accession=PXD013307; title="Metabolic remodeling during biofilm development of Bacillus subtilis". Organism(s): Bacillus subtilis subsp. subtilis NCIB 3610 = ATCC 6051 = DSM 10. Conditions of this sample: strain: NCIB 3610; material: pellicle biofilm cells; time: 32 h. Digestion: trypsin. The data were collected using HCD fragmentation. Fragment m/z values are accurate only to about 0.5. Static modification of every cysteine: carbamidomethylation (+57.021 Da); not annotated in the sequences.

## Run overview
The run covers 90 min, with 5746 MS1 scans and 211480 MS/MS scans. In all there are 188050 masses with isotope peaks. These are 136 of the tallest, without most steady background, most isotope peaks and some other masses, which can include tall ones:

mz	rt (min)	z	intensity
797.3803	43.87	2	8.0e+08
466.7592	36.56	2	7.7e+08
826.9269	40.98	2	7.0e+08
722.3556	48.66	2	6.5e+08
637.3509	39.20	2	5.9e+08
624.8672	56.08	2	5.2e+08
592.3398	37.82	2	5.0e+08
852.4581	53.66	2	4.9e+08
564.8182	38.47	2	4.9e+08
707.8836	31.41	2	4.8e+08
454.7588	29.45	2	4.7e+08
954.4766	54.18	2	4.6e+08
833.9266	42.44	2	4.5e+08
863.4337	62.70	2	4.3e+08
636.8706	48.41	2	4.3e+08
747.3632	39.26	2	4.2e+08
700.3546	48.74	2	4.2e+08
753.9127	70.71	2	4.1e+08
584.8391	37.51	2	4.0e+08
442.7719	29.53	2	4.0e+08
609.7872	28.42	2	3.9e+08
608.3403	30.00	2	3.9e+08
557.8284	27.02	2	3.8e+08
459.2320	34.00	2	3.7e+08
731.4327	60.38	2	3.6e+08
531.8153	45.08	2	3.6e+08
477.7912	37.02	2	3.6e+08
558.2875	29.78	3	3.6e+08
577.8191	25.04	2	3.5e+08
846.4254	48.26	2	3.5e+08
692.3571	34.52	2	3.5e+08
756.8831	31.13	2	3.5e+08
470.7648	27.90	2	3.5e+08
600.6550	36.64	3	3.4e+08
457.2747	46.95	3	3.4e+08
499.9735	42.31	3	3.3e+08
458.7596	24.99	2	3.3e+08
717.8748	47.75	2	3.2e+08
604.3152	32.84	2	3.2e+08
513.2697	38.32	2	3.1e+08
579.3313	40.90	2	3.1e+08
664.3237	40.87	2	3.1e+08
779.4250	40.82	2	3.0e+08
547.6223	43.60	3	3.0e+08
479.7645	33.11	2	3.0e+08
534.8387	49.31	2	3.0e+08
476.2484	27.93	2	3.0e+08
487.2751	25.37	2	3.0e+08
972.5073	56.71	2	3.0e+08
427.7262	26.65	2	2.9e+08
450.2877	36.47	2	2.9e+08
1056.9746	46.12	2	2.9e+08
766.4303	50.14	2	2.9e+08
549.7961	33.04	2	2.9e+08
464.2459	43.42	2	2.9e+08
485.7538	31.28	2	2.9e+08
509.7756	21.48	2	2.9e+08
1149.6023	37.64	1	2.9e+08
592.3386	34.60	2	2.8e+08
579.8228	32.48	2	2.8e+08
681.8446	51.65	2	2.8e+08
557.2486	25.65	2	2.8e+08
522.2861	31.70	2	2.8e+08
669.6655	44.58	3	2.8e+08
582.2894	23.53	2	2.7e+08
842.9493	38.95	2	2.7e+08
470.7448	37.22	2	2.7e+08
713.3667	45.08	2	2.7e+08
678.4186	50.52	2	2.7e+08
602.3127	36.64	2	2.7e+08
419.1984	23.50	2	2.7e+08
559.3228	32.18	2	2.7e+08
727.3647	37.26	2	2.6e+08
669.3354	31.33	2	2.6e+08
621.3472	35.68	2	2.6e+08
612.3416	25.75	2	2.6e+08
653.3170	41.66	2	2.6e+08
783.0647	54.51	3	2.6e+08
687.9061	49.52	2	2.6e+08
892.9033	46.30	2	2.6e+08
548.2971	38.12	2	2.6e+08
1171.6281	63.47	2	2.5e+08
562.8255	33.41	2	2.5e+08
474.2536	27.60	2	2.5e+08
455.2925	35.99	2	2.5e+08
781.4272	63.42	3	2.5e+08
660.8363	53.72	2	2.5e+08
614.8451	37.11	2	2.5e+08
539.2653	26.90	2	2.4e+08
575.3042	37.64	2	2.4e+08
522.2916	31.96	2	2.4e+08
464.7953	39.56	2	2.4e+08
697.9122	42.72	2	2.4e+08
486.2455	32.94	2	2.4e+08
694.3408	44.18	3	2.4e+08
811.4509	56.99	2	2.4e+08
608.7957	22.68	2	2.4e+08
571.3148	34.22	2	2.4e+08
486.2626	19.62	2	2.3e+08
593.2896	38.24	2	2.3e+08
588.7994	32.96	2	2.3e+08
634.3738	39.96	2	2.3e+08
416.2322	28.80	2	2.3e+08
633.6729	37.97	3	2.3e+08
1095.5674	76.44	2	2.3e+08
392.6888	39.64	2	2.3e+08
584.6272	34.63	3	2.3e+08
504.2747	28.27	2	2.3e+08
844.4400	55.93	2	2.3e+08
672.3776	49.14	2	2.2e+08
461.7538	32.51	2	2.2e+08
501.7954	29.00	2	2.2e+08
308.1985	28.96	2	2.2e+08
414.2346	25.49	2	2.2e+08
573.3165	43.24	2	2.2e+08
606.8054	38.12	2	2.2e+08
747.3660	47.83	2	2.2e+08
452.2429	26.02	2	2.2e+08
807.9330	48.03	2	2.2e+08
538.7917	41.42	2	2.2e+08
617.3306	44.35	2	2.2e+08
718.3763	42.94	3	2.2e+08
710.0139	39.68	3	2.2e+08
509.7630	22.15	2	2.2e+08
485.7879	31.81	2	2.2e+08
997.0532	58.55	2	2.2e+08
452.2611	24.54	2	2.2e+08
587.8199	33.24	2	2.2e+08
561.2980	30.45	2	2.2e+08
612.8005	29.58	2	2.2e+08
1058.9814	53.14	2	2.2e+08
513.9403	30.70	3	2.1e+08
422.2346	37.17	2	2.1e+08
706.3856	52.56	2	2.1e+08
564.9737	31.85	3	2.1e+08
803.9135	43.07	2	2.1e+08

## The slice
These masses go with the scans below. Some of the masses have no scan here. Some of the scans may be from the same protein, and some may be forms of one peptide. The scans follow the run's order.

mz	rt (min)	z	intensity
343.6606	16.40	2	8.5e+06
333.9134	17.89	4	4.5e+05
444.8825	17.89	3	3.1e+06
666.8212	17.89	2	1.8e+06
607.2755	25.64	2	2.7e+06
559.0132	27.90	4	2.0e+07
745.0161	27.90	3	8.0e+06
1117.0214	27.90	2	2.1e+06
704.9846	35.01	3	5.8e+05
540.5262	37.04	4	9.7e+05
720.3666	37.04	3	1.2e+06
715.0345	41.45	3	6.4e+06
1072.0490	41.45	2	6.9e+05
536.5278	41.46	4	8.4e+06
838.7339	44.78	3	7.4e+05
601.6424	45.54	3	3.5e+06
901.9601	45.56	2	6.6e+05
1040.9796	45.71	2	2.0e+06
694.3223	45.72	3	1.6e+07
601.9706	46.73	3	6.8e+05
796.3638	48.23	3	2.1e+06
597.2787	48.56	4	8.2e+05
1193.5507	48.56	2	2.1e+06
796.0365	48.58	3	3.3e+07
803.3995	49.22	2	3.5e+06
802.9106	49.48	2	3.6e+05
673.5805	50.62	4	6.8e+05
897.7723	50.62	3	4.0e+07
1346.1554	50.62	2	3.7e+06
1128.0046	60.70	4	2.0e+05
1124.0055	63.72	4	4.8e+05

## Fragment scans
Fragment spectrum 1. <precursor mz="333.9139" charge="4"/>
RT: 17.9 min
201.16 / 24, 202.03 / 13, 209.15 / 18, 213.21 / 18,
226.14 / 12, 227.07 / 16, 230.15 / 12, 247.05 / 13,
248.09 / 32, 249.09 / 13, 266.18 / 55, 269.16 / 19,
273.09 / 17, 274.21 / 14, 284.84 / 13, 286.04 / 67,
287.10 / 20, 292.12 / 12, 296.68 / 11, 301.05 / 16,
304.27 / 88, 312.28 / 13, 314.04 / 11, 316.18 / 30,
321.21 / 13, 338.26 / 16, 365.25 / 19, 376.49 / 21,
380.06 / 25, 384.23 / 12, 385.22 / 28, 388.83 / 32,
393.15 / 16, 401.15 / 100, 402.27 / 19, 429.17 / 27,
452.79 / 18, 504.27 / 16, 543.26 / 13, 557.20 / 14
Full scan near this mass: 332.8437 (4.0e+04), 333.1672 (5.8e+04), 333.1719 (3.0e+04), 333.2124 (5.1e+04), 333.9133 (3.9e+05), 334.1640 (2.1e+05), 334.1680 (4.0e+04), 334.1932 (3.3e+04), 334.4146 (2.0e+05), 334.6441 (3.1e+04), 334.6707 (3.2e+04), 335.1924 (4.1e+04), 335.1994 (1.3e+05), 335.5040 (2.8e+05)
Peptide call: GAHYKPDYPER (firm)
From: Succinate dehydrogenase flavoprotein subunit (sdhA, P08065)
Peak annotations:
b3-H2O 248.09
b3 266.18
y2 304.27
b7++ 385.22
y6++ 388.83
y3 401.15
y3 M+1 402.27
b4 429.17
y7++ 452.79
b5 557.20

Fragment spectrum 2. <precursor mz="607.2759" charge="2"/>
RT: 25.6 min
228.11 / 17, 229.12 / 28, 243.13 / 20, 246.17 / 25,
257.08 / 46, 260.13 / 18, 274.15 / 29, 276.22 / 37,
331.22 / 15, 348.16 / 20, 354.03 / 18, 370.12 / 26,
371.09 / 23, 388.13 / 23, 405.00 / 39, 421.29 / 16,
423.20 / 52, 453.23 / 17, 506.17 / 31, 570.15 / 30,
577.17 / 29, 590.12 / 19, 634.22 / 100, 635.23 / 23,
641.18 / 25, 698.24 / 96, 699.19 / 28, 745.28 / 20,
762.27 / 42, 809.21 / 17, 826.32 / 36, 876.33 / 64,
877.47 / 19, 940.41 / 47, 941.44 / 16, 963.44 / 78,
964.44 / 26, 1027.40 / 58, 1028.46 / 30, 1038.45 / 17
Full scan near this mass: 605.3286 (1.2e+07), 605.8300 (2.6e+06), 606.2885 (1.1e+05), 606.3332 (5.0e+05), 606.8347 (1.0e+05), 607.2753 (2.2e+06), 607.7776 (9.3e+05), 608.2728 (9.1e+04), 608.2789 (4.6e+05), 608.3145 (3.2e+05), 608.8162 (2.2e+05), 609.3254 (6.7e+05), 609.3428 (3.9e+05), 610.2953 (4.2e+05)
Peptide call: WSNQGAM(+15.99)FTR (firm)
From: Succinate dehydrogenase flavoprotein subunit (sdhA, P08065)
Peak annotations:
a2 246.17
b2 274.15
y2 276.22
b3-H2O 370.12
b3 388.13
y3 423.20
y4 570.15
y5 641.18
y6 698.24
y6 M+1 699.19
y7 826.32
y8 940.41
y8 M+1 941.44
y9 1027.40
y9 M+1 1028.46

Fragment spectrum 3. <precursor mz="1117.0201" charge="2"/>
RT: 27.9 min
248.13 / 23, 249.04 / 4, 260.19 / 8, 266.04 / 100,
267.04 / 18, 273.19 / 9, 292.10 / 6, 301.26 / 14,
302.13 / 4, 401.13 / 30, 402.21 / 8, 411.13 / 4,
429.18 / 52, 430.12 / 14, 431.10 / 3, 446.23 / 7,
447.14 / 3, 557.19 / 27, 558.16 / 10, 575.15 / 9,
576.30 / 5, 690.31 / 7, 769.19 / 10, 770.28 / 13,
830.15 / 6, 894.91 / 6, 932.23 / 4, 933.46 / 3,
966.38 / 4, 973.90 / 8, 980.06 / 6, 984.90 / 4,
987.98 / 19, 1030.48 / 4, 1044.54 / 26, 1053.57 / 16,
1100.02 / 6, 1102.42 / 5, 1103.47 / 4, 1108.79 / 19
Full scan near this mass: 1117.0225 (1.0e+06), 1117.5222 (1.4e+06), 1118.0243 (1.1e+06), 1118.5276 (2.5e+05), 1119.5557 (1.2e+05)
Compared with scan 1, the neutral mass is about 900.40 Da heavier. Shared peaks include scan 1's b3, b4 and b5.
Peptide call: GAHYKPDYPERNDDEWLK (firm)
From: Succinate dehydrogenase flavoprotein subunit (sdhA, P08065)
Peak annotations:
b3-H2O 248.13
y2 260.19
b3 266.04
a4 401.13
b4-H2O 411.13
b4 429.18
b4 M+1 430.12
y3 446.23
b5 557.19
b5 M+1 558.16
y4 575.15
y5 690.31
b7 769.19
b8 932.23
precursor-NH3++ 1108.79

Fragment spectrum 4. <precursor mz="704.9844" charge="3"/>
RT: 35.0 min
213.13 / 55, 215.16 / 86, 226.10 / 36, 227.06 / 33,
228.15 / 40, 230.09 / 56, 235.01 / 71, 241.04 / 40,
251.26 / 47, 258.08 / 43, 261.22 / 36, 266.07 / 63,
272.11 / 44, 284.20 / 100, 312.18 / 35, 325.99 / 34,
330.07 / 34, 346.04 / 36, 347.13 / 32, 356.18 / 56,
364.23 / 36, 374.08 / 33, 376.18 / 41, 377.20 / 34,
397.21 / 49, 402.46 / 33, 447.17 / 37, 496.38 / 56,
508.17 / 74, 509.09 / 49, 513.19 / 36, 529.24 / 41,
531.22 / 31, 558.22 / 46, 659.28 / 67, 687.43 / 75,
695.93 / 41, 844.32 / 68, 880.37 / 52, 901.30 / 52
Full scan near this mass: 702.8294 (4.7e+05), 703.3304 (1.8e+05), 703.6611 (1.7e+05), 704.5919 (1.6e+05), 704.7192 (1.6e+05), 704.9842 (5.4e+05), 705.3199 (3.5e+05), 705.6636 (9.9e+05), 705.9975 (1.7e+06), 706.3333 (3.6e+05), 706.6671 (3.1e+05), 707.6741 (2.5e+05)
Peptide call: WADIM(+15.99)SM(+15.99)DGTENAYVLHK (good)
From: Succinate dehydrogenase flavoprotein subunit (sdhA, P08065)
Peak annotations:
a2 230.09
b2 258.08
y2 284.20
y3 397.21
y4 496.38
y5 659.28
y7 844.32

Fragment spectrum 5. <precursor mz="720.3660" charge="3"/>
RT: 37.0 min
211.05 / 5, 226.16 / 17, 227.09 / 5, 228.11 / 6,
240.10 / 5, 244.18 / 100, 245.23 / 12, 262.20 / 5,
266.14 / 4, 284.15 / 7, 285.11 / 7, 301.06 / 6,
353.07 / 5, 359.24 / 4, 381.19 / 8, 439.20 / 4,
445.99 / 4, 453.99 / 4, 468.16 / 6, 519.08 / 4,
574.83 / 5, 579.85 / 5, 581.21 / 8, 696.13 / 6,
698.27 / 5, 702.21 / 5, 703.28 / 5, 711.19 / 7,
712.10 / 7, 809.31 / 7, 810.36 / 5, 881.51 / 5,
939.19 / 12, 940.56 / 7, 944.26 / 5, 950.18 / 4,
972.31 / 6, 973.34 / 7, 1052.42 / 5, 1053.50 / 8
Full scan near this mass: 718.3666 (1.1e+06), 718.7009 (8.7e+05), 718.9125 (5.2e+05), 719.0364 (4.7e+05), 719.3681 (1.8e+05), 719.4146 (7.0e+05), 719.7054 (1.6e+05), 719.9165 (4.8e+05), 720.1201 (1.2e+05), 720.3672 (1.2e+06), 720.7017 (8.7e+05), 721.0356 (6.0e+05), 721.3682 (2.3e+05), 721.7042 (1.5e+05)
Peptide call: LGINGENM(+15.99)VYLDLSHKDPK (firm)
From: Succinate dehydrogenase flavoprotein subunit (sdhA, P08065)
Peak annotations:
y2-H2O 226.16
y2 244.18
b3-H2O 266.14
b3 284.15
y3 359.24
b4-NH3 381.19
b7 698.27
y6 711.19
y15++ 881.51
y8 939.19
b9 944.26
y9 1052.42

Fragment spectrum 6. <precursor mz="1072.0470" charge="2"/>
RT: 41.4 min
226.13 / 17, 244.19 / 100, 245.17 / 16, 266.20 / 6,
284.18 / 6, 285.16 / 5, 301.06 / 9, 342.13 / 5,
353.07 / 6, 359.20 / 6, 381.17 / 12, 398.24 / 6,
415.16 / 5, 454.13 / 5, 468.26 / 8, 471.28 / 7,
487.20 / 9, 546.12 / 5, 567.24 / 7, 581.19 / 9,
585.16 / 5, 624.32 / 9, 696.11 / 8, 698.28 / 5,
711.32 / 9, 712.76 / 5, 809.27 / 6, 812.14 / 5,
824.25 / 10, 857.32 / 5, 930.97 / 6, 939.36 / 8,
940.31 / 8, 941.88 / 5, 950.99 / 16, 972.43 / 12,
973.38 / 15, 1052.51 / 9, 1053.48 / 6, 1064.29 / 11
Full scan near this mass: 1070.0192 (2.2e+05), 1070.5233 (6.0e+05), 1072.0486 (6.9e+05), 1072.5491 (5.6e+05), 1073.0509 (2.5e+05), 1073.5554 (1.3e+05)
Relative to scan 5, this peptide measures about 16.00 Da lighter. The peaks in common include that scan's b3, b7, y2, y3, y6, y8 and y9.
Peptide call: LGINGENMVYLDLSHKDPK (firm)
From: Succinate dehydrogenase flavoprotein subunit (sdhA, P08065)
Peak annotations:
y2-H2O 226.13
y2 244.19
b3-H2O 266.20
b3 284.18
y3-NH3 342.13
y3 359.20
b4-NH3 381.17
b4 398.24
y4 487.20
b6-NH3 567.24
y5 624.32
b7 698.28
y6 711.32
y7 824.25
y8 939.36
y9 1052.51
y9 M+1 1053.48

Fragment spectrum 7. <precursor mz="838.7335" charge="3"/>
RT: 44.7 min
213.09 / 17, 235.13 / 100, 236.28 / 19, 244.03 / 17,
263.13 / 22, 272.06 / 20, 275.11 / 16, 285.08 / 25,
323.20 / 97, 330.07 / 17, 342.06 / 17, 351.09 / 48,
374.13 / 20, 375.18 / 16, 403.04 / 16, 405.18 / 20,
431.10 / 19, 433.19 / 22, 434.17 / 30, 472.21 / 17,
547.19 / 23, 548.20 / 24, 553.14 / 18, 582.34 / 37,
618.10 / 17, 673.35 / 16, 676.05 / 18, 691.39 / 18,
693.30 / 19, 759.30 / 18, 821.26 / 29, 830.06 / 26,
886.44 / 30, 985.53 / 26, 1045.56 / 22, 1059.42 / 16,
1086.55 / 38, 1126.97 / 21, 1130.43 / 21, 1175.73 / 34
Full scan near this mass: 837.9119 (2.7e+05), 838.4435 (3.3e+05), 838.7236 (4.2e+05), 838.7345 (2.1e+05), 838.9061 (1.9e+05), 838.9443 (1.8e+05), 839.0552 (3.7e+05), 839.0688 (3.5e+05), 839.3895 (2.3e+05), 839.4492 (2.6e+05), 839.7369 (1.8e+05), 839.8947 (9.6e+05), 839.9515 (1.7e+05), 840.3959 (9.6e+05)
Peptide call: YVNGLESSAEDMSSSLFDAHVKK (good)
From: Succinate dehydrogenase flavoprotein subunit (sdhA, P08065)
Peak annotations:
a2 235.13
b2 263.13
y2 275.11
y3 374.13
b4 434.17
b5 547.19
y5 582.34
y21++ 1126.97
b22-H2O++ or y22++ 1175.73

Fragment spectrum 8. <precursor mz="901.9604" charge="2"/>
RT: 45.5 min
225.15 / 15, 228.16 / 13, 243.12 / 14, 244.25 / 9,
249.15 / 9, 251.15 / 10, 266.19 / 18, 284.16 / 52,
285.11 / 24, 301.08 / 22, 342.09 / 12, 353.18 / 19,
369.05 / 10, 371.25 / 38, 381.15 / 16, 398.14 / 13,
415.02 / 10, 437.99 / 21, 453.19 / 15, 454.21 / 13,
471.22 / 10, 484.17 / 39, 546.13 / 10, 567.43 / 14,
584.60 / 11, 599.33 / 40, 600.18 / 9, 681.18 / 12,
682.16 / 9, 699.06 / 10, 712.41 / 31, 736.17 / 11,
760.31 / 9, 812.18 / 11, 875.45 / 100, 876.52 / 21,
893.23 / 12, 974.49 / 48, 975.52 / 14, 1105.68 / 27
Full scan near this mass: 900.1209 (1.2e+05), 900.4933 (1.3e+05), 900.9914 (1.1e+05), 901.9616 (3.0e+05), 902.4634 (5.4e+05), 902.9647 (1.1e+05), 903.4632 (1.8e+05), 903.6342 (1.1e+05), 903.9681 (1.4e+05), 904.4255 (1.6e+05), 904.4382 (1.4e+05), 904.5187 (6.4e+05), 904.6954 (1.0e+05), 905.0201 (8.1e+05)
Against scan 6, this peptide measures about 340.17 Da lighter. Recurring here: scan 6's b4. Moved by the same mass: that scan's y6 to 371.25 (y3 here), y7 to 484.17 (y4 here), y8 to 599.33 (y5 here), y9 to 712.41 (y6 here).
Peptide call: LGINGENMVYLDLSHK (firm)
From: Succinate dehydrogenase flavoprotein subunit (sdhA, P08065)
Peak annotations:
b3-H2O or y2-H2O 266.19
y2 or b3 284.16
y3-H2O 353.18
y3 371.25
b4-NH3 381.15
b4 398.14
y4 484.17
y5 599.33
y5 M+1 600.18
y6 712.41
y13++ 760.31
y7 875.45
y7 M+1 876.52
precursor-H2O++ 893.23
y8 974.49
y8 M+1 975.52
y9 1105.68

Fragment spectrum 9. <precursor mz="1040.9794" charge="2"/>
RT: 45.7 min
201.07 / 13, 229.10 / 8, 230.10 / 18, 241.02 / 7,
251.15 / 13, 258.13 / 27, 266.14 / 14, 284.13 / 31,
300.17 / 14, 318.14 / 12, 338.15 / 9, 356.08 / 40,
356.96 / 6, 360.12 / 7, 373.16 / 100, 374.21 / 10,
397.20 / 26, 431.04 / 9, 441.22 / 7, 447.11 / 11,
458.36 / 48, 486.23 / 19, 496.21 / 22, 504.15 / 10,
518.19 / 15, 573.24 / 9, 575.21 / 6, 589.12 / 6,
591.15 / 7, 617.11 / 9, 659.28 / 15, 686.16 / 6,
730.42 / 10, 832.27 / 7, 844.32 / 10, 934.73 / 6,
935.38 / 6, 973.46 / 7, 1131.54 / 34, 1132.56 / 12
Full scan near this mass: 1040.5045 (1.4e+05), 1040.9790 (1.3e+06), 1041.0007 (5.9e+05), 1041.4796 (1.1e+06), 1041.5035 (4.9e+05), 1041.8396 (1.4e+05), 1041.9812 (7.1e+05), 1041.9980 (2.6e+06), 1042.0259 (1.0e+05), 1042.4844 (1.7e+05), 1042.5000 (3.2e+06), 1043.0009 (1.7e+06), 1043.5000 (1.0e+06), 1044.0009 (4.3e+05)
Compared with scan 4, this peptide measures about 31.99 Da lighter. Shared peaks include that scan's b2, y2, y3, y4, y5 and y7.
Peptide call: WADIMSMDGTENAYVLHK (firm)
From: Succinate dehydrogenase flavoprotein subunit (sdhA, P08065)
Peak annotations:
a2 230.10
b2-NH3 241.02
b2 258.13
y2-H2O 266.14
y2 284.13
b3 373.16
b3 M+1 374.21
y3 397.20
b4 486.23
y4 496.21
a5 589.12
b5 617.11
y5 659.28
b6-H2O 686.16
y6 730.42
y7 844.32
y8 973.46
y10 1131.54
y10 M+1 1132.56

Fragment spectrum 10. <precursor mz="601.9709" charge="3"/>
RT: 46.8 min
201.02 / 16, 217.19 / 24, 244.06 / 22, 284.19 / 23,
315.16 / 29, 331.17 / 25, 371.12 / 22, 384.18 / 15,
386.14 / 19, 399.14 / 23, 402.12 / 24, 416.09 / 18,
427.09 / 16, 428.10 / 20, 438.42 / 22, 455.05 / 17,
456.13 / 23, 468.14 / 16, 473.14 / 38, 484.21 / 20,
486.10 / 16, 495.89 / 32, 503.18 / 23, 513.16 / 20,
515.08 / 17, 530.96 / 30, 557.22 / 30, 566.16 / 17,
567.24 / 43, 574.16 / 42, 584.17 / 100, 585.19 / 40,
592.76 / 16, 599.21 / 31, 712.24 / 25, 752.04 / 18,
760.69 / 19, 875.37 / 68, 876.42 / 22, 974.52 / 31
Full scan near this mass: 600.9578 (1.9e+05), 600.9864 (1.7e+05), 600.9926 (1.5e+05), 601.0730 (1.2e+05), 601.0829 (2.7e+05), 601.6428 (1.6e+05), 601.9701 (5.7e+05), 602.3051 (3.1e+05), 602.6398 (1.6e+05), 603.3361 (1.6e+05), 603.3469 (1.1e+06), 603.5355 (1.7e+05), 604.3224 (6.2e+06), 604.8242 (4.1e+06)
Relative to scan 8, this peptide measures about 0.98 Da heavier. Shared peaks include that scan's y3, y4, y5, y6, y7 and y8.
Peptide call: LGIN(+0.98)GENMVYLDLSHK (good); alternatively LGINGEN(+0.98)MVYLDLSHK (speculative)
From: Succinate dehydrogenase flavoprotein subunit (sdhA, P08065)
Peak annotations under the best match:
y2 or b3 284.19
y3 371.12
b4 399.14
b8++ 416.09
y7++ 438.42
b5 456.13
y4 484.21
a6 557.22
b6-H2O 567.24
y5 599.21
y6 712.24
y13++ or b14++ 760.69
y7 875.37
y7 M+1 876.42
y8 974.52

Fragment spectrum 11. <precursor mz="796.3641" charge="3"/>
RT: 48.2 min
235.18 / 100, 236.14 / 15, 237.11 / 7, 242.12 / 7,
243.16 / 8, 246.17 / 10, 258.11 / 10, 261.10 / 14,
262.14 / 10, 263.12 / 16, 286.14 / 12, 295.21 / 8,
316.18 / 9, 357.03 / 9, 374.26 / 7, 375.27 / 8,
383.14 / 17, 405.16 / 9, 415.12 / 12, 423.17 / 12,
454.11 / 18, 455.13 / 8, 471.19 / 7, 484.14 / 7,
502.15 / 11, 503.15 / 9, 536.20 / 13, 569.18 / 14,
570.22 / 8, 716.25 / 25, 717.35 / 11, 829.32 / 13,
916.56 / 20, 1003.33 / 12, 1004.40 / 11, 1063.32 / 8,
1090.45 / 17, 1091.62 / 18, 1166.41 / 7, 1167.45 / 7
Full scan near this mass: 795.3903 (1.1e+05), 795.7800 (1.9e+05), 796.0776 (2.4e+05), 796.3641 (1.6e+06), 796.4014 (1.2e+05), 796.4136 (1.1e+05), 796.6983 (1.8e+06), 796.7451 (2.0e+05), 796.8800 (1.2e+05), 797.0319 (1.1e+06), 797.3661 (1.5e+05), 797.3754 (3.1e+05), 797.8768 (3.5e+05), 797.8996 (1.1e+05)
Peptide call: YVN(+0.98)GLESSAEDMSSSLFDAHVK (good)
From: Succinate dehydrogenase flavoprotein subunit (sdhA, P08065)
Peak annotations:
a2 235.18
y2 246.17
b2 263.12
y3 383.14
y7++ 415.12
y4 454.11
y9++ 502.15
y5 569.18
y6 716.25
y6 M+1 717.35
y7 829.32
y9 1003.33
y10 1090.45
b11 1166.41

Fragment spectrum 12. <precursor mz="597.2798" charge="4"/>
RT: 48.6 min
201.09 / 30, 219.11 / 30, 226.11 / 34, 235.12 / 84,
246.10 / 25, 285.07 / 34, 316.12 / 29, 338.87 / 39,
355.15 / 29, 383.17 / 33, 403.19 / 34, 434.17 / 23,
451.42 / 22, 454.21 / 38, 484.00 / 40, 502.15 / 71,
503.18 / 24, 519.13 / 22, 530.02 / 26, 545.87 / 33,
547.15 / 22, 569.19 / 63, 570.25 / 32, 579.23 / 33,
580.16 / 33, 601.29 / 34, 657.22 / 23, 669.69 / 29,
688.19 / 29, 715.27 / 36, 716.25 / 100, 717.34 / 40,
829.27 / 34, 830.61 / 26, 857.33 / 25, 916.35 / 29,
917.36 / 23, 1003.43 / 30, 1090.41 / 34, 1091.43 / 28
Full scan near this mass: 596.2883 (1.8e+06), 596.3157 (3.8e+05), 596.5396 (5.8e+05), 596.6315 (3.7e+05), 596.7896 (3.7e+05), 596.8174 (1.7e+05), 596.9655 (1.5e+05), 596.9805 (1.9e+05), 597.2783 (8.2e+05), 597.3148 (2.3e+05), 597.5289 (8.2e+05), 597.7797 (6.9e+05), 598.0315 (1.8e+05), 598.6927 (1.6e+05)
Against scan 11, the neutral mass is about 0.98 Da lighter. The peaks in common include scan 11's y3, y4, y5, y6, y7, y9, y9++ and y10.
Peptide call: YVNGLESSAEDMSSSLFDAHVK (firm)
From: Succinate dehydrogenase flavoprotein subunit (sdhA, P08065)
Peak annotations:
a2 235.12
y2 246.10
y5++ 285.07
y3 383.17
b4 434.17
y4 454.21
y9++ 502.15
a5 519.13
y10++ 545.87
b5 547.15
y5 569.19
y5 M+1 570.25
y6 716.25
y6 M+1 717.34
y7 829.27
y8 916.35
y9 1003.43
y10 1090.41
y10 M+1 1091.43

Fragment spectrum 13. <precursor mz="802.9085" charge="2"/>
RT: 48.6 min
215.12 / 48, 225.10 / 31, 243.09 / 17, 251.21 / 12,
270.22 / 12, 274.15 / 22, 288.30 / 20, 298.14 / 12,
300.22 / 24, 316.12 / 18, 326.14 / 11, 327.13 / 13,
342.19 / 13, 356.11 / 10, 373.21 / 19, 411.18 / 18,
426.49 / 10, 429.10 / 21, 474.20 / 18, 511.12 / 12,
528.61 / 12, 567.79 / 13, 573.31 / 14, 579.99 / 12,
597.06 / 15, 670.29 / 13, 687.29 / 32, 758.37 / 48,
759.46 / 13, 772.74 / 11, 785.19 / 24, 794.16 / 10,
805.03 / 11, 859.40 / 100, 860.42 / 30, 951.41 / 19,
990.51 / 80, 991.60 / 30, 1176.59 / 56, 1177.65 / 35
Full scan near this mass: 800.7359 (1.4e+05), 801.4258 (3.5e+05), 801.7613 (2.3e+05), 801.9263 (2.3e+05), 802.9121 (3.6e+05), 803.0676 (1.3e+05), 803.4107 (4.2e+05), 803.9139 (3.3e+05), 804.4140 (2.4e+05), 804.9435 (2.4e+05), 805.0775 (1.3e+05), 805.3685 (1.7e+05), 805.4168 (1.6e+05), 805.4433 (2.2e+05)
Peptide call: ELGEWMTANVTVVR (firm)
From: Succinate dehydrogenase flavoprotein subunit (sdhA, P08065)
Peak annotations:
a2 215.12
b2-H2O 225.10
b2 243.09
y2 274.15
b3 300.22
y3-NH3 356.11
y3 373.21
b4-H2O 411.18
b4 429.10
y4 474.20
y5 573.31
y6-NH3 670.29
y6 687.29
y7 758.37
y7 M+1 759.46
precursor-H2O++ 794.16
y8 859.40
y8 M+1 860.42
y9 990.51
y9 M+1 991.60
y10 1176.59
y10 M+1 1177.65

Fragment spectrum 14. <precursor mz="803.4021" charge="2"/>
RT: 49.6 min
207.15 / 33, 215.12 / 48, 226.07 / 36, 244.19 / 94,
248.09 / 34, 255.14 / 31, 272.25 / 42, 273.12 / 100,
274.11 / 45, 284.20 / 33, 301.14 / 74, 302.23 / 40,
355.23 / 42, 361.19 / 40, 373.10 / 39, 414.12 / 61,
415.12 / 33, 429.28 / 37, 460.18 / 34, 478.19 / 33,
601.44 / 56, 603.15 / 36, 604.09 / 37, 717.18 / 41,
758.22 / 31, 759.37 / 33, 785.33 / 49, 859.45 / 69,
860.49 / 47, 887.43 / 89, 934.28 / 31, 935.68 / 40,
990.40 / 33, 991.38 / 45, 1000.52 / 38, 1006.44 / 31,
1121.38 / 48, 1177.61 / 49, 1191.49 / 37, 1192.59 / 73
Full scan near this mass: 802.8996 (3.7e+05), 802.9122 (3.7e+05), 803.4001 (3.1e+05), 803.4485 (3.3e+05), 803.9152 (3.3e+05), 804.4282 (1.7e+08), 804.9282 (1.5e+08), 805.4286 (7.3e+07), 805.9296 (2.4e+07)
Peptide call: ELGEWMTAN(+0.98)VTVVR (fair)
From: Succinate dehydrogenase flavoprotein subunit (sdhA, P08065), if the peptide is right
Peak annotations:
a2 215.12
a3 272.25
y3-H2O 355.23
y3 373.10
b4 429.28
y7 759.37
y9 991.38
y10 1177.61

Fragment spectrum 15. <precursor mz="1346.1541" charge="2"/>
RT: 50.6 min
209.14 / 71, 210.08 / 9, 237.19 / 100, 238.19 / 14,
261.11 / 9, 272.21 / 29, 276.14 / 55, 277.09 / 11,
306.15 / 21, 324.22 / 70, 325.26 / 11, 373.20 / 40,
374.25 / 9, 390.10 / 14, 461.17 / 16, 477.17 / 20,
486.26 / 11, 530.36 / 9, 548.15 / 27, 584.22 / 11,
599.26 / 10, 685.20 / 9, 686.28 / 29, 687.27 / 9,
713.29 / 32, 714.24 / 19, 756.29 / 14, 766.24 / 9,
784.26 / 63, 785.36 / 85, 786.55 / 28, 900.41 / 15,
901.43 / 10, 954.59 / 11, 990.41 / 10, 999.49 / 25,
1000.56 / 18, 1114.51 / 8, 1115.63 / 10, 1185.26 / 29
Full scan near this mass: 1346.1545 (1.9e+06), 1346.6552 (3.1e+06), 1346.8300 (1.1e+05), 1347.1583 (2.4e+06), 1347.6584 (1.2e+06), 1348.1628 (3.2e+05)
Peptide call: HVSPYEAPEFEYQDVDVSLITPR (firm)
From: Succinate dehydrogenase flavoprotein subunit (sdhA, P08065)
Peak annotations:
a2 209.14
b2 237.19
y2 272.21
b3-H2O 306.15
b3 324.22
y3 373.20
y3 M+1 374.25
y4 486.26
b5 584.22
y5 599.26
a6 685.20
y6 686.28
y6 M+1 687.27
b6 713.29
b6 M+1 714.24
a7 756.29
b7-H2O 766.24
b7 784.26
y7 785.36
y7 M+1 786.55
y8 900.41
y8 M+1 901.43
y16++ 954.59
y9 999.49
y9 M+1 1000.56
y10 1114.51

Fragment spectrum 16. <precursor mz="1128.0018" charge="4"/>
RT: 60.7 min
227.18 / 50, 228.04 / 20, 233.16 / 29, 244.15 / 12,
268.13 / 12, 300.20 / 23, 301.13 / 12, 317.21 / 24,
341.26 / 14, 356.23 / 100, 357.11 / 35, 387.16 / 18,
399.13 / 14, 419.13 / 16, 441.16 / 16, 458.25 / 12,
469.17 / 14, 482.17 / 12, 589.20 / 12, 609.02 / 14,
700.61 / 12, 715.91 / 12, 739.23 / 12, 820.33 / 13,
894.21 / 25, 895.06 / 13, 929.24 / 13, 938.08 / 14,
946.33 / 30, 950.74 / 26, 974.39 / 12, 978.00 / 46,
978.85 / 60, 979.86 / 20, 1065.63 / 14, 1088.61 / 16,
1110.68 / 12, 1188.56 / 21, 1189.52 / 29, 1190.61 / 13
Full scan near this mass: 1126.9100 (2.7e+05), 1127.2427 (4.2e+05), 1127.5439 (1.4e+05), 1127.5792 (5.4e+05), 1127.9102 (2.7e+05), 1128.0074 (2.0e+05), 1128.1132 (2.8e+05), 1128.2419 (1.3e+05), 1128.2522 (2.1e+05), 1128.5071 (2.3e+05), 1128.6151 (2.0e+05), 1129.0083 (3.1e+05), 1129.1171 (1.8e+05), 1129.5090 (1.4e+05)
Peptide call: IFPAVHYSM(+15.99)GGLWVDYDQMTNIPGLFAAGECDYSM(+15.99)HGGNR (speculative); alternatively IFPAVHYSMGGLWVDYDQM(+15.99)TNIPGLFAAGECDYSM(+15.99)HGGNR (speculative)
From: Succinate dehydrogenase flavoprotein subunit (sdhA, P08065), if the peptide is right
Peak annotations under the best match:
a2 233.16
b8++ 458.25
y8++ 469.17
y18++ 978.00

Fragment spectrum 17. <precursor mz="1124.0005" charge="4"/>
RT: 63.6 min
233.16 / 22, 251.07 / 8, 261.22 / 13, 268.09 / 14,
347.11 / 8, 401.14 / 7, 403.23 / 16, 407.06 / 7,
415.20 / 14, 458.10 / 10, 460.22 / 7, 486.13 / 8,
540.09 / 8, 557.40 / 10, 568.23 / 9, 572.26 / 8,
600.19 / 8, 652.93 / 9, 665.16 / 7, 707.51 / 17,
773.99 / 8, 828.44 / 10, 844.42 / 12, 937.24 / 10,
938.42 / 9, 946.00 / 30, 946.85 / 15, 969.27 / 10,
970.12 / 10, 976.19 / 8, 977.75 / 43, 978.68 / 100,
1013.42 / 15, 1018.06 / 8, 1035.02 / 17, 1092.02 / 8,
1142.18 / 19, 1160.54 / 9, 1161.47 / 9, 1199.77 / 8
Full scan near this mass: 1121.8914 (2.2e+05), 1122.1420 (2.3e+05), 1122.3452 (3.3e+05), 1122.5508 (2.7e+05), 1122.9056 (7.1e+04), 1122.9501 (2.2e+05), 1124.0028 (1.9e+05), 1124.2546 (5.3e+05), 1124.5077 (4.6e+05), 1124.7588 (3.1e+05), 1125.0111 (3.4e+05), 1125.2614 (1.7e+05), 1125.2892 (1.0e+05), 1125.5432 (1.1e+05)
Peptide call: IFPAVHYSMGGLWVDYDQMTNIPGLFAAGECDYSM(+15.99)HGGNR (good)
From: Succinate dehydrogenase flavoprotein subunit (sdhA, P08065)
Peak annotations:
a2 233.16
b2 261.22
y4 403.23
b7++ 415.20
y8-H2O++ 460.22
b7 828.44
y15++ 844.42
y18++ 977.75
y21++ 1142.18
b11 1160.54

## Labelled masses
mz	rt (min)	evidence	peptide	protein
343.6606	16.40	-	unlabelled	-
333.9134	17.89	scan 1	GAHYKPDYPER	sdhA
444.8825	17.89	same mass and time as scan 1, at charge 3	GAHYKPDYPER	sdhA
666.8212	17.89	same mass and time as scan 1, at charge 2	GAHYKPDYPER	sdhA
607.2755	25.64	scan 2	WSNQGAM(+15.99)FTR	sdhA
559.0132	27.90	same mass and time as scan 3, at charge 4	GAHYKPDYPERNDDEWLK	sdhA
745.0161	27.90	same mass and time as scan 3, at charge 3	GAHYKPDYPERNDDEWLK	sdhA
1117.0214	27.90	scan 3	GAHYKPDYPERNDDEWLK	sdhA
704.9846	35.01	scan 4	WADIM(+15.99)SM(+15.99)DGTENAYVLHK	sdhA
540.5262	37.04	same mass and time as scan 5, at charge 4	LGINGENM(+15.99)VYLDLSHKDPK	sdhA
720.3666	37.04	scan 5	LGINGENM(+15.99)VYLDLSHKDPK	sdhA
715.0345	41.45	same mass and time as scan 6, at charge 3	LGINGENMVYLDLSHKDPK	sdhA
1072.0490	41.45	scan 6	LGINGENMVYLDLSHKDPK	sdhA
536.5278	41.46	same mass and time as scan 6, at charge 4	LGINGENMVYLDLSHKDPK	sdhA
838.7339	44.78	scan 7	YVNGLESSAEDMSSSLFDAHVKK	sdhA
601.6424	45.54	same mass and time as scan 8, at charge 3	LGINGENMVYLDLSHK	sdhA
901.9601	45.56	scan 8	LGINGENMVYLDLSHK	sdhA
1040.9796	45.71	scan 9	WADIMSMDGTENAYVLHK	sdhA
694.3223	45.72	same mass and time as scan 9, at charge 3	WADIMSMDGTENAYVLHK	sdhA
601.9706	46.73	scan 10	LGIN(+0.98)GENMVYLDLSHK (site uncertain)	sdhA
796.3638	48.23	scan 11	YVN(+0.98)GLESSAEDMSSSLFDAHVK	sdhA
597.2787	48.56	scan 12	YVNGLESSAEDMSSSLFDAHVK	sdhA
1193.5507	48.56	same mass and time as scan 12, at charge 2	YVNGLESSAEDMSSSLFDAHVK	sdhA
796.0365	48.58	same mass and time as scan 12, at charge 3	YVNGLESSAEDMSSSLFDAHVK	sdhA
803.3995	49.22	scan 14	ELGEWMTAN(+0.98)VTVVR (uncertain)	sdhA, if the peptide is right
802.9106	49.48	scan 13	ELGEWMTANVTVVR	sdhA
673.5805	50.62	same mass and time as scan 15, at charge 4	HVSPYEAPEFEYQDVDVSLITPR	sdhA
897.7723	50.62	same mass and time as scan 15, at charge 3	HVSPYEAPEFEYQDVDVSLITPR	sdhA
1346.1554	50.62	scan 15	HVSPYEAPEFEYQDVDVSLITPR	sdhA
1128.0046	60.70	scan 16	IFPAVHYSM(+15.99)GGLWVDYDQMTNIPGLFAAGECDYSM(+15.99)HGGNR (only a guess)	sdhA, if the peptide is right
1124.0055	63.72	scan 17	IFPAVHYSMGGLWVDYDQMTNIPGLFAAGECDYSM(+15.99)HGGNR	sdhA

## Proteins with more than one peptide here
- Scans 1, 2, 3, 4, 5, 6, 7, 8, 9, 10, 11, 12, 13, 15 and 17: 11 peptides of Succinate dehydrogenase flavoprotein subunit (sdhA, P08065). These scans cover residues 301-319, 347-386, 409-431, 436-467, 497-506, 530-547 and 553-575 of its 586 residues. Scans 14 and 16 may belong here too.